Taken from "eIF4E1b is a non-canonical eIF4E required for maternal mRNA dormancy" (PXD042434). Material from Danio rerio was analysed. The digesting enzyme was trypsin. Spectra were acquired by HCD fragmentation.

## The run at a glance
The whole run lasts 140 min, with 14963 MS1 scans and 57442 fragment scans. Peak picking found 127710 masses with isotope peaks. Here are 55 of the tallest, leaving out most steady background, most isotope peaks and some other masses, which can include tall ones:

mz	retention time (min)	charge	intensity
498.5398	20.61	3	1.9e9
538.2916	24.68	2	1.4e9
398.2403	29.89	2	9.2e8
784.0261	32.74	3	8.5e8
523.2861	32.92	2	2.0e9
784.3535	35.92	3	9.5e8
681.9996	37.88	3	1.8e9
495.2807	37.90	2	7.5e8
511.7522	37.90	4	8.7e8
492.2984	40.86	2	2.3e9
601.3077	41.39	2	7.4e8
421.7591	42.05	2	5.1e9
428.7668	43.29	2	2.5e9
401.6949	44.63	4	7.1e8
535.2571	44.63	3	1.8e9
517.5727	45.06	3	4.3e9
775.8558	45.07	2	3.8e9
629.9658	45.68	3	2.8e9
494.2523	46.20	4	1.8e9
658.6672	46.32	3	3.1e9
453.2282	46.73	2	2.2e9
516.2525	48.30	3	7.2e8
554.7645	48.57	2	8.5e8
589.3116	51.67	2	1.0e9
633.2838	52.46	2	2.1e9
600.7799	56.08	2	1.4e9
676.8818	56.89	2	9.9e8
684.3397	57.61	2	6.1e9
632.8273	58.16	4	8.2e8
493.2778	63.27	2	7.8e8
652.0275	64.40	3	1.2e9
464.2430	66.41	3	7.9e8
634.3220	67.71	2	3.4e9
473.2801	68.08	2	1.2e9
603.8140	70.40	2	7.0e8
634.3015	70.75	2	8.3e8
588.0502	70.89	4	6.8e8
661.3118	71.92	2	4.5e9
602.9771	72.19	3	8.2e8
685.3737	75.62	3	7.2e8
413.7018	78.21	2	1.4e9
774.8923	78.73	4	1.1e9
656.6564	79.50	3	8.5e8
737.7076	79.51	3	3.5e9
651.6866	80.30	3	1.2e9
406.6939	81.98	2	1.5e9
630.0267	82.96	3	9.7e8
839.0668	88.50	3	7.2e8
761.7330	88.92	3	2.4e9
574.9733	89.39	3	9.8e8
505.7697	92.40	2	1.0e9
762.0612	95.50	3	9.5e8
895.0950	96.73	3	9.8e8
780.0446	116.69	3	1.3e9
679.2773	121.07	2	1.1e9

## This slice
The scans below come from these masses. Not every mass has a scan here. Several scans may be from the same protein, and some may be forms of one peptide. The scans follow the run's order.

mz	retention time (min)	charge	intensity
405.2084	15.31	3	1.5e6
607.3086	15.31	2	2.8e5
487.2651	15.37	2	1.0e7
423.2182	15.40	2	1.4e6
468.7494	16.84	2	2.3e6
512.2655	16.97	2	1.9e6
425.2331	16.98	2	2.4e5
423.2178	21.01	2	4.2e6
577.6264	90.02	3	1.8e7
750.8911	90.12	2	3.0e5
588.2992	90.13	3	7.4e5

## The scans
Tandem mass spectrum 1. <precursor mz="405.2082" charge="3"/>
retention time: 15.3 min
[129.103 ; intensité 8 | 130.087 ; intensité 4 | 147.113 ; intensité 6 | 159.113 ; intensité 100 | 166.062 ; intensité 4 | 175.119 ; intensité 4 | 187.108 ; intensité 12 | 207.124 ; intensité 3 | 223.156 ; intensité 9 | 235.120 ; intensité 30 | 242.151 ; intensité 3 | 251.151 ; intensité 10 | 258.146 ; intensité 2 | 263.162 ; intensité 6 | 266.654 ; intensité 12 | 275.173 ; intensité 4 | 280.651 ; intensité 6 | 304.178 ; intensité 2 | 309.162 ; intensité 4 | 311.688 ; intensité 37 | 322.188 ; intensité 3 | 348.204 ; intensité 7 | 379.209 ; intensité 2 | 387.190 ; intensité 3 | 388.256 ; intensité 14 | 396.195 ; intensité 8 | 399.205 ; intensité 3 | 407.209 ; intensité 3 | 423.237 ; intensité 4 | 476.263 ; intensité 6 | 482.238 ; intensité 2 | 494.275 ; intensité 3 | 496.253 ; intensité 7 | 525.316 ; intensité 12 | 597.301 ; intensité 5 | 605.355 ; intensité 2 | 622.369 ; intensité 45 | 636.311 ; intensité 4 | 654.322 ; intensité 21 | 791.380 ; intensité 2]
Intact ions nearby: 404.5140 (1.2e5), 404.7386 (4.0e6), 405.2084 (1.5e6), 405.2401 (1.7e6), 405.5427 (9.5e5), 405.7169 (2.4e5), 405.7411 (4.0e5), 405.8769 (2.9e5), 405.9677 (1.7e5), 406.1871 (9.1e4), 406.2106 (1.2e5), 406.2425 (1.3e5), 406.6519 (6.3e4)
Potential peptides:
  HLATHGTSSFR, probability 0.99
Protein: Wilms tumor protein homolog (42sp43, A0A8M1NDU3)
Fragment matches: 175.12 y1, 223.16 a2, 251.15 b2, 280.65 b5²⁺, 304.18 b3-H2O, 309.16 b6²⁺, 322.19 b3, 387.19 y7-H2O²⁺, 396.20 y7²⁺, 399.21 parent-H2O³⁺, 423.24 b4, 482.24 y9²⁺, 496.25 y4, 597.30 y5, 636.31 y6-H2O, 654.32 y6, 791.38 y7

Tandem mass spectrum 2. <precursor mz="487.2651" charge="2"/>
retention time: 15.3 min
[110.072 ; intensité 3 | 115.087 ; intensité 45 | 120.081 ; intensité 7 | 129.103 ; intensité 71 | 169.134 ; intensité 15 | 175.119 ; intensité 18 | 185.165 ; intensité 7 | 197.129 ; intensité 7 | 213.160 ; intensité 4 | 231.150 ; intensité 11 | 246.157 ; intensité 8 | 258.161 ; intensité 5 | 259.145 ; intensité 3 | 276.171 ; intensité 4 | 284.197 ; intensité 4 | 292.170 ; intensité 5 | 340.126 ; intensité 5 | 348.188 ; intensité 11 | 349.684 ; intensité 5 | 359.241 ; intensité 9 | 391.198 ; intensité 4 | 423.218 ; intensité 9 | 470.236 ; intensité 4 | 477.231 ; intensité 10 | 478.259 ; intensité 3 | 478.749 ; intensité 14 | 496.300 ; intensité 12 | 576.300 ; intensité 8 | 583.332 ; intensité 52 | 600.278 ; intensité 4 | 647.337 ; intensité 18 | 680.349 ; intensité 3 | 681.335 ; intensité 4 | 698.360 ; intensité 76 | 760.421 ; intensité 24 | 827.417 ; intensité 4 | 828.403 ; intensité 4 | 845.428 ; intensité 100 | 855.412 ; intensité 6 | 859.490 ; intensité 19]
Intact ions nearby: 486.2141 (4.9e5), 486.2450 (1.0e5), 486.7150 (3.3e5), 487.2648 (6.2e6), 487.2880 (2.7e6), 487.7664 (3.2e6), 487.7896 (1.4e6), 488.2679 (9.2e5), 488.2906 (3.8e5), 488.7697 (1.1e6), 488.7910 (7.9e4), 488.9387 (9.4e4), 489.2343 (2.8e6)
Potential peptides:
  KFDSHIAR, probability 0.99
Protein: Wilms tumor protein homolog (42sp43, A0A8M1NDU3)
Fragment matches: 110.07 imm H, 120.08 imm F, 175.12 y1, 246.16 y2, 258.16 b2-H2O, 259.15 b2-NH3, 276.17 b2, 292.17 y5²⁺, 340.13 int(DSH), 349.68 y6²⁺, 359.24 y3, 391.20 b3, 423.22 y7²⁺, 478.26 parent-H2O²⁺, 478.75 parent-NH3²⁺, 496.30 y4, 583.33 y5, 680.35 y6-H2O, 681.34 y6-NH3, 698.36 y6, 827.42 y7-H2O, 828.40 y7-NH3, 845.43 y7

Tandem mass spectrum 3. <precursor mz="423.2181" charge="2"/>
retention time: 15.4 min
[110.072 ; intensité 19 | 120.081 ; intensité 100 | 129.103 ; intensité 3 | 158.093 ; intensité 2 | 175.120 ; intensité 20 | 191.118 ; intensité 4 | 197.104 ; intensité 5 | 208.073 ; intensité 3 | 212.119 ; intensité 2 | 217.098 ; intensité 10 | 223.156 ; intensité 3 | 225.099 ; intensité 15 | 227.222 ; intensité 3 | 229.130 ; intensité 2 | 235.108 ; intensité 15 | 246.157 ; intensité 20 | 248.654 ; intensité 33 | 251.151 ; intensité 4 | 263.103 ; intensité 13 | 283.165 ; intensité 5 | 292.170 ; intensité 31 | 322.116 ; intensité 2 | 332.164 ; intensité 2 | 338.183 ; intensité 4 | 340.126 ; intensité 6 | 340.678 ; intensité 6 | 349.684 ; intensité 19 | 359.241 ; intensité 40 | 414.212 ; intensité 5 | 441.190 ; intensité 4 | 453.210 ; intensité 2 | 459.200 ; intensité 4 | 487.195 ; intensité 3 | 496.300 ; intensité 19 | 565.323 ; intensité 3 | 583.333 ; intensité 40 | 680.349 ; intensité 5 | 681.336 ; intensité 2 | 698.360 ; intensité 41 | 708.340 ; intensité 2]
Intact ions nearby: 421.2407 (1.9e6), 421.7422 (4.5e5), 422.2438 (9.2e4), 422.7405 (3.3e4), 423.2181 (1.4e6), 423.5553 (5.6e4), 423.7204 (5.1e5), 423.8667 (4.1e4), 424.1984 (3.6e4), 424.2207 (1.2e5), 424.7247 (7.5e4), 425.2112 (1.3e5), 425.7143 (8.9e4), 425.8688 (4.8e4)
Against scan 2, the neutral mass is about 128.09 Da lighter. Shared peaks include that scan's y1, y2, y3, y4, y5, y5²⁺, y6 and y6²⁺. Moved by the same mass: that scan's b3 to 263.10 (b2 here).
Potential peptides:
  FDSHIAR, probability 0.99
Protein: Wilms tumor protein homolog (42sp43, A0A8M1NDU3)
Fragment matches: 110.07 imm H, 120.08 imm F, 158.09 y1-NH3, 175.12 y1, 197.10 int(SH-CO), 223.16 int(HI-CO), 225.10 int(SH), 229.13 y2-NH3, 235.11 a2, 246.16 y2, 248.65 y4²⁺, 251.15 int(HI), 263.10 b2, 283.17 y5-H2O²⁺, 292.17 y5²⁺, 322.12 int(DSH-H2O), 338.18 int(SHI), 340.13 int(DSH), 340.68 y6-H2O²⁺, 349.68 y6²⁺, 359.24 y3, 414.21 parent-H2O²⁺, 453.21 int(DSHI), 459.20 a4, 487.20 b4, 496.30 y4, 565.32 y5-H2O, 583.33 y5, 680.35 y6-H2O, 681.34 y6-NH3, 698.36 y6

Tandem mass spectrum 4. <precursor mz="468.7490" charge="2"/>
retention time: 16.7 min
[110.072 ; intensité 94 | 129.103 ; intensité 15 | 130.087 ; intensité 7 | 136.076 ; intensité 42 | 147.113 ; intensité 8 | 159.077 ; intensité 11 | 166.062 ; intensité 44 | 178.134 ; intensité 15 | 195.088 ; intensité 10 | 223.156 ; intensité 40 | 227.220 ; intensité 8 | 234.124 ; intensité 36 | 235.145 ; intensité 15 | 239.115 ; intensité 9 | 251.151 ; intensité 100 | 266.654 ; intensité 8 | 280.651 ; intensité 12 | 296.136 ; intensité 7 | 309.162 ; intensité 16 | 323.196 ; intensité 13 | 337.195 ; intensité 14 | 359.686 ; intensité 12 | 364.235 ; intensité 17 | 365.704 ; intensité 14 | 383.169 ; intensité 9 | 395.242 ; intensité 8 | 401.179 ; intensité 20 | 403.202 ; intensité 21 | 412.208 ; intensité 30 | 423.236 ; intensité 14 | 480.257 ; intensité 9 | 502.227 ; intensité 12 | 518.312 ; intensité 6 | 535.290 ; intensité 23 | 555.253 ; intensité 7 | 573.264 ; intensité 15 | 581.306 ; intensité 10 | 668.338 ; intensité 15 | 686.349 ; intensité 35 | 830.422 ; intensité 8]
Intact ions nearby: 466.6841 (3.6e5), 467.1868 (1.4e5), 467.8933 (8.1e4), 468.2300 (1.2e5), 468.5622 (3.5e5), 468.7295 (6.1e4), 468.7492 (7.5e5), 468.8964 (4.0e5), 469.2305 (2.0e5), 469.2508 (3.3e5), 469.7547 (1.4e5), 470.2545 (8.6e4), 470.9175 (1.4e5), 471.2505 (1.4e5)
Potential peptides:
  LHLATHGTS, probability 0.99
Protein: Wilms tumor protein homolog (42sp43, A0A8M1NDU3)
Fragment matches: 110.07 imm H, 159.08 int(GT), 195.09 int(HG), 223.16 a2, 239.12 int(TH), 251.15 b2, 296.14 int(THG), 337.20 b6²⁺, 364.24 b3, 365.70 b7²⁺, 383.17 y4-H2O, 401.18 y4, 403.20 y8-H2O²⁺, 412.21 y8²⁺, 423.24 int(HLAT), 502.23 y5, 518.31 b5-H2O, 555.25 y6-H2O, 573.26 y6, 668.34 y7-H2O, 686.35 y7

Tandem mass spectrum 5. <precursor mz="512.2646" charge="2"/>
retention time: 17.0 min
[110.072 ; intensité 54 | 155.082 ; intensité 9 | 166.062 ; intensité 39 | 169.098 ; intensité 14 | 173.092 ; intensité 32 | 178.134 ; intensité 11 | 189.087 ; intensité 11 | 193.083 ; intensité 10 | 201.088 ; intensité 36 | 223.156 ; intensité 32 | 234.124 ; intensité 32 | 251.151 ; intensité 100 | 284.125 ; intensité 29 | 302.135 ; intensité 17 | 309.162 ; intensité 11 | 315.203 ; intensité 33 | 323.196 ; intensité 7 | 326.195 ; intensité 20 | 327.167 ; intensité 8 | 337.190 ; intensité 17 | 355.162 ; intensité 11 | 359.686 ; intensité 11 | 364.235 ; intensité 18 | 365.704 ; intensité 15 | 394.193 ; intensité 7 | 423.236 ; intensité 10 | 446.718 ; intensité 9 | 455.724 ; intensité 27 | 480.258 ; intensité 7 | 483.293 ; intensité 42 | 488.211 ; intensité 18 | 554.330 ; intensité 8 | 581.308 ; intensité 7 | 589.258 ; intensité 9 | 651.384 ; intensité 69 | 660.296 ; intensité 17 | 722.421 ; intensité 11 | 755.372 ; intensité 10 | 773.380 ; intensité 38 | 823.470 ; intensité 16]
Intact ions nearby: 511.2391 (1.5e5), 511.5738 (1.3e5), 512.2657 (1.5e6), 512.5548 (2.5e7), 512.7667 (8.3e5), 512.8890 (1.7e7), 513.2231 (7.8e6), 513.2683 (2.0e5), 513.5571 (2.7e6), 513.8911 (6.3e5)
Against scan 4, the neutral mass is about 87.03 Da heavier. Shared peaks include scan 4's b2, b3, b6²⁺ and b7²⁺. Moved by the same mass, divided by the ion's charge: that scan's y4 to 488.21 (y5 here), y5 to 589.26 (y6 here), y6 to 660.30 (y7 here), y7 to 773.38 (y8 here), y8²⁺ to 455.72 (y9²⁺ here).
Potential peptides:
  LHLATHGTSS, probability 0.99
Protein: Wilms tumor protein homolog (42sp43, A0A8M1NDU3)
Fragment matches: 110.07 imm H, 155.08 int(AT-H2O), 173.09 int(AT), 189.09 int(TS), 193.08 y2, 223.16 a2, 251.15 b2, 337.19 b6²⁺, 364.24 b3, 365.70 b7²⁺, 423.24 int(HLAT), 446.72 y9-H2O²⁺, 455.72 y9²⁺, 488.21 y5, 589.26 y6, 660.30 y7, 755.37 y8-H2O, 773.38 y8

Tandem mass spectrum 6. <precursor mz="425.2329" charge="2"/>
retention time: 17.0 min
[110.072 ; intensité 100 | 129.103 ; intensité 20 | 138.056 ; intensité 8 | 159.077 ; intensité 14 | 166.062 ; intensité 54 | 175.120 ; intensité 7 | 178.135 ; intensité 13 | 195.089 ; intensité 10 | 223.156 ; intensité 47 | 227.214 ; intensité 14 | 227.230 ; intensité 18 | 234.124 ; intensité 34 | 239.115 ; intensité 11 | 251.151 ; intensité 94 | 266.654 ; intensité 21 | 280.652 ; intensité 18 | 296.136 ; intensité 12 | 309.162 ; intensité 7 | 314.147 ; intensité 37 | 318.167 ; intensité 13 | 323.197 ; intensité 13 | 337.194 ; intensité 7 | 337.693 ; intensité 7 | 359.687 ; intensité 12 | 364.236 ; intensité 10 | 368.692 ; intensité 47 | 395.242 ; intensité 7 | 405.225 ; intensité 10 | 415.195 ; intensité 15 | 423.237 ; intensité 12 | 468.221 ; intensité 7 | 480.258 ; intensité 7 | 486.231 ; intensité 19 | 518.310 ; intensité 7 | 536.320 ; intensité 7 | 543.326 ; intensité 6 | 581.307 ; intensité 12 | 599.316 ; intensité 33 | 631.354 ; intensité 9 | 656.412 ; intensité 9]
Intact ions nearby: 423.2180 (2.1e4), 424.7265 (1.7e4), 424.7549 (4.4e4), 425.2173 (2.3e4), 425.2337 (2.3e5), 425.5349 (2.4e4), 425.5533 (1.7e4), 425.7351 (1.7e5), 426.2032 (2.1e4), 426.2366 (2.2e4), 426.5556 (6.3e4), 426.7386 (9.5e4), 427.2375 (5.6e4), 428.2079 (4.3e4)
Compared with scan 4, the neutral mass is about 87.03 Da lighter. The peaks in common include that scan's b2, b3 and b6²⁺. Moved by the same mass, divided by the ion's charge: that scan's y4 to 314.15 (y3 here), y5 to 415.20 (y4 here), y6 to 486.23 (y5 here), y7 to 599.32 (y6 here), y8²⁺ to 368.69 (y7²⁺ here).
Potential peptides:
  LHLATHGT, probability 0.99
Protein: Wilms tumor protein homolog (42sp43, A0A8M1NDU3)
Fragment matches: 110.07 imm H, 159.08 y2-H2O, 195.09 int(HG), 223.16 a2, 239.12 int(TH), 251.15 b2, 296.14 y3-H2O, 314.15 y3, 337.19 b6²⁺, 359.69 y7-H2O²⁺, 364.24 b3, 368.69 y7²⁺, 415.20 y4, 423.24 int(HLAT), 468.22 y5-H2O, 486.23 y5, 518.31 b5-H2O, 536.32 b5, 581.31 y6-H2O, 599.32 y6

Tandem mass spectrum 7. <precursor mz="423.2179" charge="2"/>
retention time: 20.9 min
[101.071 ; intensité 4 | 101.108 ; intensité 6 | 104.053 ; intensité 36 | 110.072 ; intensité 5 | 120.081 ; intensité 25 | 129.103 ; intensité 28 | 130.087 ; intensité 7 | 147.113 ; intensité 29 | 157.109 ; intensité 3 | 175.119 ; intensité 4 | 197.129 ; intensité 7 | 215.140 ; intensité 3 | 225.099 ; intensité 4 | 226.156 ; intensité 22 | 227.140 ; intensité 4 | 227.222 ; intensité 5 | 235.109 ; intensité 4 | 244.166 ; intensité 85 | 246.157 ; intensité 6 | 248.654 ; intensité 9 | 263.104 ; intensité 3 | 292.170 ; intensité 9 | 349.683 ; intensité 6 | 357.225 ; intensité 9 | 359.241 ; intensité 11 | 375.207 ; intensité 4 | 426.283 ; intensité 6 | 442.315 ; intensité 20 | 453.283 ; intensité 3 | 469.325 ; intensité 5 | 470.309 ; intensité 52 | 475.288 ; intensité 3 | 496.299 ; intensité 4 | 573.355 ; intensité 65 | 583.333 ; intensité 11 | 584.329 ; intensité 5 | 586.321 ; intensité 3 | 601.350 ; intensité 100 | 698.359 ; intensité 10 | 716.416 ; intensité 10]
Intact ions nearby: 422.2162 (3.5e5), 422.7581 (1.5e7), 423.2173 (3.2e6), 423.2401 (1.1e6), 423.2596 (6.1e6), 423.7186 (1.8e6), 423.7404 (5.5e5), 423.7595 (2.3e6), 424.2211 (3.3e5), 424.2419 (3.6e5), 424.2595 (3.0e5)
The same precursor as scan 3, but 6 min later. Recurring here: that scan's y2, y3, y4, y4²⁺, y5, y5²⁺, y6 and y6²⁺.
Potential peptides:
  FDSHIAR, probability 0.99
Protein: Wilms tumor protein homolog (42sp43, A0A8M1NDU3)
Fragment matches: 110.07 imm H, 120.08 imm F, 157.11 y1-H2O, 175.12 y1, 235.11 a2, 246.16 y2, 248.65 y4²⁺, 263.10 b2, 292.17 y5²⁺, 349.68 y6²⁺, 359.24 y3, 496.30 y4, 583.33 y5, 698.36 y6
Likely also present: RVTIMPK/2 at m/z 422.76, with 147.11 y1, 244.17 y2, 357.23 b3, 375.21 y3, 470.31 b4, 601.35 b5

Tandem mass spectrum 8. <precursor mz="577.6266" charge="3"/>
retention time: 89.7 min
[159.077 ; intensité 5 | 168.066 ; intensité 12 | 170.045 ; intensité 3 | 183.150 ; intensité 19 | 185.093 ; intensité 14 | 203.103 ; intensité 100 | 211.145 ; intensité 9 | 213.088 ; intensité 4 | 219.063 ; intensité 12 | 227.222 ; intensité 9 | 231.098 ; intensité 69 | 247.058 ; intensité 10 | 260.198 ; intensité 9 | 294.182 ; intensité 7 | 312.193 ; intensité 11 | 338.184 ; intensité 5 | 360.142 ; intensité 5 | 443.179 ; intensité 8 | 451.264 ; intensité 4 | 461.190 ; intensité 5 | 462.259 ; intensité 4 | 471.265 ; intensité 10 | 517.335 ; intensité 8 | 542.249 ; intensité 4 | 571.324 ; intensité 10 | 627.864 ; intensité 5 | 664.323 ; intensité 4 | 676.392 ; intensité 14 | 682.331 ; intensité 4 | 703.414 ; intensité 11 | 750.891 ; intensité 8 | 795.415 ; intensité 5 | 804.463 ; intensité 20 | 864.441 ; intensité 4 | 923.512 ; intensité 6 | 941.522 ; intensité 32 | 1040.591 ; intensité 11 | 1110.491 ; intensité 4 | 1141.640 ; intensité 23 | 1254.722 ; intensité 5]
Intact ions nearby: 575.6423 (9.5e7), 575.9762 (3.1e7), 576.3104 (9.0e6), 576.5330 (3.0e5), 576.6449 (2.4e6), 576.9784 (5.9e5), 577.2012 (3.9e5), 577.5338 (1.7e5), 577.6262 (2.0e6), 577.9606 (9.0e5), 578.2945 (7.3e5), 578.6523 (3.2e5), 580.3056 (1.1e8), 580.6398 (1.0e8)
Potential peptides:
  TEC[+45.9877]PITVHTWGSLIK, probability 0.90
Protein: Wilms tumor protein homolog (42sp43, A0A8M1NDU3)
Fragment matches: 183.15 int(PI-CO), 203.10 a2, 211.15 int(PI), 213.09 b2-H2O, 219.06 int(C[+45.9877]P-CO), 231.10 b2, 247.06 int(C[+45.9877]P), 260.20 y2, 294.18 int(PIT-H2O), 312.19 int(PIT), 338.18 int(TVH), 360.14 int(C[+45.9877]PI), 451.26 y12³⁺, 461.19 int(C[+45.9877]PIT), 462.26 y8-H2O²⁺, 471.27 y8²⁺, 517.34 y5, 571.32 y10²⁺, 627.86 y11²⁺, 676.39 y12²⁺, 703.41 y6, 750.89 y13²⁺, 804.46 y7, 923.51 y8-H2O, 941.52 y8, 1040.59 y9, 1141.64 y10, 1254.72 y11

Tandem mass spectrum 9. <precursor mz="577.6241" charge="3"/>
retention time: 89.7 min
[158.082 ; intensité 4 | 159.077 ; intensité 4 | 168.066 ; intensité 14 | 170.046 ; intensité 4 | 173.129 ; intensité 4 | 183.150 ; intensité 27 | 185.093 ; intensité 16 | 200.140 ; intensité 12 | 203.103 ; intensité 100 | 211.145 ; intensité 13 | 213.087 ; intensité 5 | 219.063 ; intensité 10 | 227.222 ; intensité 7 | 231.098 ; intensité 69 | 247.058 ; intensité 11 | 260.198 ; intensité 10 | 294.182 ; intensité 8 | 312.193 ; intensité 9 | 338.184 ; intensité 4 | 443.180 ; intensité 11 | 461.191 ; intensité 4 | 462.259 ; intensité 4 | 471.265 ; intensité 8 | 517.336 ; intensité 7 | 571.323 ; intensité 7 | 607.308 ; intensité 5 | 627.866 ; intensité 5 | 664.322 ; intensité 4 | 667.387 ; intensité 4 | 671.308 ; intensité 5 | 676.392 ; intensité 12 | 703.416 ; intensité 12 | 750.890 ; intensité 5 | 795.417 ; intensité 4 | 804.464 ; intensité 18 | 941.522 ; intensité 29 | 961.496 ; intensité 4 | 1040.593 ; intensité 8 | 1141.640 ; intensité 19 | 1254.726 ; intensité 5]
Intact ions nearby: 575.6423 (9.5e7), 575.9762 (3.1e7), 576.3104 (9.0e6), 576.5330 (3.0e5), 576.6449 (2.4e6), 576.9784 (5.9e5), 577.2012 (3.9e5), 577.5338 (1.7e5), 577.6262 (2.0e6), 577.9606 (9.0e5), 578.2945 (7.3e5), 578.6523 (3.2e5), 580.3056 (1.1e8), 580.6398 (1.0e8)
Same precursor as scan 8 and at about the same time. Recurring here: that scan's y8²⁺, y9, y10, y10²⁺, y11, y11²⁺, y12²⁺ and y13²⁺.
Potential peptides:
  TEC[+45.9877]PITVHTWGSLIK, probability 0.90
Protein: Wilms tumor protein homolog (42sp43, A0A8M1NDU3)
Fragment matches: 183.15 int(PI-CO), 203.10 a2, 211.15 int(PI), 213.09 b2-H2O, 219.06 int(C[+45.9877]P-CO), 231.10 b2, 247.06 int(C[+45.9877]P), 260.20 y2, 294.18 int(PIT-H2O), 312.19 int(PIT), 338.18 int(TVH), 461.19 int(C[+45.9877]PIT), 462.26 y8-H2O²⁺, 471.27 y8²⁺, 517.34 y5, 571.32 y10²⁺, 627.87 y11²⁺, 667.39 y12-H2O²⁺, 676.39 y12²⁺, 703.42 y6, 750.89 y13²⁺, 804.46 y7, 941.52 y8, 1040.59 y9, 1141.64 y10, 1254.73 y11

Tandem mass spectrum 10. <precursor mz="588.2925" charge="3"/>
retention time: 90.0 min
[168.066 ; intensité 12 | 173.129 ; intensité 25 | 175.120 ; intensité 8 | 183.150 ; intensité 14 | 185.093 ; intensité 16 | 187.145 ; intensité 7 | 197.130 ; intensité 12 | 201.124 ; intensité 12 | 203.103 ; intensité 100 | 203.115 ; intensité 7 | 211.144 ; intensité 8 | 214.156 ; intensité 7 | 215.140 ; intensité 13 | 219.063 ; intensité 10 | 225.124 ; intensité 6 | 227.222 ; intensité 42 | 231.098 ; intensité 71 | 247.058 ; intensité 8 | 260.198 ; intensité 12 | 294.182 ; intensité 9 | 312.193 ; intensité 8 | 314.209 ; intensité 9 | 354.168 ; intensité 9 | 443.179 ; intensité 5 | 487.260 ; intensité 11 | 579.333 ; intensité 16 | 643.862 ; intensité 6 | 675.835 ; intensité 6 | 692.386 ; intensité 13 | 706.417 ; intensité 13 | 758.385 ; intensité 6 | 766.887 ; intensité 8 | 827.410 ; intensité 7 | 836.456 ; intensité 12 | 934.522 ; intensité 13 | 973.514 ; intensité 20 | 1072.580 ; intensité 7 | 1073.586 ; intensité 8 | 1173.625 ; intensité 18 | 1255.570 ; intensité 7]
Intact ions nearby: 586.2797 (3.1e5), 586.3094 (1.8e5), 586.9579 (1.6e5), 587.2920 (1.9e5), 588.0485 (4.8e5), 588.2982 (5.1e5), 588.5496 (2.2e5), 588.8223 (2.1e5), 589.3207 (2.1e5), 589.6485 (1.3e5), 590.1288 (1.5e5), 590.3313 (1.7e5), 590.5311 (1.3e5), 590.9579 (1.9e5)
Potential peptides:
  TEC[+45.9877]PITVHTW[+31.9898]GSLIK, probability 0.35
  something unlisted, probability 0.65
Protein: Wilms tumor protein homolog (42sp43, A0A8M1NDU3), if the peptide is right
Fragment matches: 173.13 int(TV-CO), 183.15 int(PI-CO), 187.15 y3²⁺, 197.13 int(IT-H2O), 201.12 int(TV), 203.10 a2, 211.14 int(PI), 215.14 int(IT), 219.06 int(C[+45.9877]P-CO), 231.10 b2, 247.06 int(C[+45.9877]P), 260.20 y2, 294.18 int(PIT-H2O), 312.19 int(PIT), 314.21 int(ITV), 487.26 y8²⁺, 643.86 y11²⁺, 692.39 y12²⁺, 766.89 y13²⁺, 836.46 y7, 973.51 y8, 1072.58 y9, 1073.59 y9 13C, 1173.63 y10

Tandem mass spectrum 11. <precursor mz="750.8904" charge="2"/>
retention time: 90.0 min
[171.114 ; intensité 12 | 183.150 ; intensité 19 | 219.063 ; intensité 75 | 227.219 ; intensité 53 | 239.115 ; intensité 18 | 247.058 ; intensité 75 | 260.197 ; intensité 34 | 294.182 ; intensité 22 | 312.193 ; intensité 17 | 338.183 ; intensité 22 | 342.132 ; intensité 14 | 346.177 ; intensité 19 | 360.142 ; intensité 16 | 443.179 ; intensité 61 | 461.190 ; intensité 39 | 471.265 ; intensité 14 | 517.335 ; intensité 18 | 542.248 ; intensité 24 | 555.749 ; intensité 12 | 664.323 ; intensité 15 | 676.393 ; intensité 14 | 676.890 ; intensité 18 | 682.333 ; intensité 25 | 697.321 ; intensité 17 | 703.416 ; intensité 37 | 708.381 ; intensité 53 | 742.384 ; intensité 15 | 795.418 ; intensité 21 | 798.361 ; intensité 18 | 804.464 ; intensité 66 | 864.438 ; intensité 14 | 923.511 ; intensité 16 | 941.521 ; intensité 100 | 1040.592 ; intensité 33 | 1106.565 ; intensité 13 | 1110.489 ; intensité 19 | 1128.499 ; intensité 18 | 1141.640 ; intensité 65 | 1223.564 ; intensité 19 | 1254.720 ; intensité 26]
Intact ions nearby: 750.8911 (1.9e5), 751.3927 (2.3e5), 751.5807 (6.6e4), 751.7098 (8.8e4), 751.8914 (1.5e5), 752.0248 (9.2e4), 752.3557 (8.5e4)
Relative to scan 9, the neutral mass is about 230.08 Da lighter. Shared peaks include scan 9's y6, y7, y8, y8²⁺, y9, y10, y11 and y12²⁺.
Potential peptides:
  C[+45.9877]PITVHTWGSLIK, probability 0.90
Protein: Wilms tumor protein homolog (42sp43, A0A8M1NDU3)
Fragment matches: 219.06 a2, 239.12 int(HT), 247.06 b2, 260.20 y2, 294.18 int(PIT-H2O), 312.19 int(PIT), 338.18 int(TVH), 342.13 b3-H2O, 360.14 b3, 443.18 b4-H2O, 461.19 b4, 471.27 y8²⁺, 517.34 y5, 542.25 b5-H2O, 555.75 b10-H2O²⁺, 676.39 y12²⁺, 676.89 y12²⁺ 13C, 697.32 b6, 703.42 y6, 742.38 parent-NH3²⁺, 798.36 b7, 804.46 y7, 923.51 y8-H2O, 941.52 y8, 1040.59 y9, 1110.49 b10-H2O, 1128.50 b10, 1141.64 y10, 1223.56 b11-H2O, 1254.72 y11

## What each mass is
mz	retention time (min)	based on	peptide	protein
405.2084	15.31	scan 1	HLATHGTSSFR	42sp43
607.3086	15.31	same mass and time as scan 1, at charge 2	HLATHGTSSFR	42sp43
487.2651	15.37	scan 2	KFDSHIAR	42sp43
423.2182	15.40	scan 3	FDSHIAR	42sp43
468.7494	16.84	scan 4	LHLATHGTS	42sp43
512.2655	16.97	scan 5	LHLATHGTSS	42sp43
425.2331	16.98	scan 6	LHLATHGT	42sp43
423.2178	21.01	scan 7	FDSHIAR	42sp43
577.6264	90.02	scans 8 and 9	TEC[+45.9877]PITVHTWGSLIK	42sp43
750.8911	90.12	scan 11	C[+45.9877]PITVHTWGSLIK	42sp43
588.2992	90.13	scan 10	TEC[+45.9877]PITVHTW[+31.9898]GSLIK (only a guess)	42sp43, if the peptide is right

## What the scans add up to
- Scans 1, 2, 3, 4, 5, 6, 7, 8, 9 and 11: 8 peptides of Wilms tumor protein homolog (42sp43, A0A8M1NDU3). These scans cover residues 129-140, 149-156 and 171-185 of its 366 residues. Scan 10 may belong here too.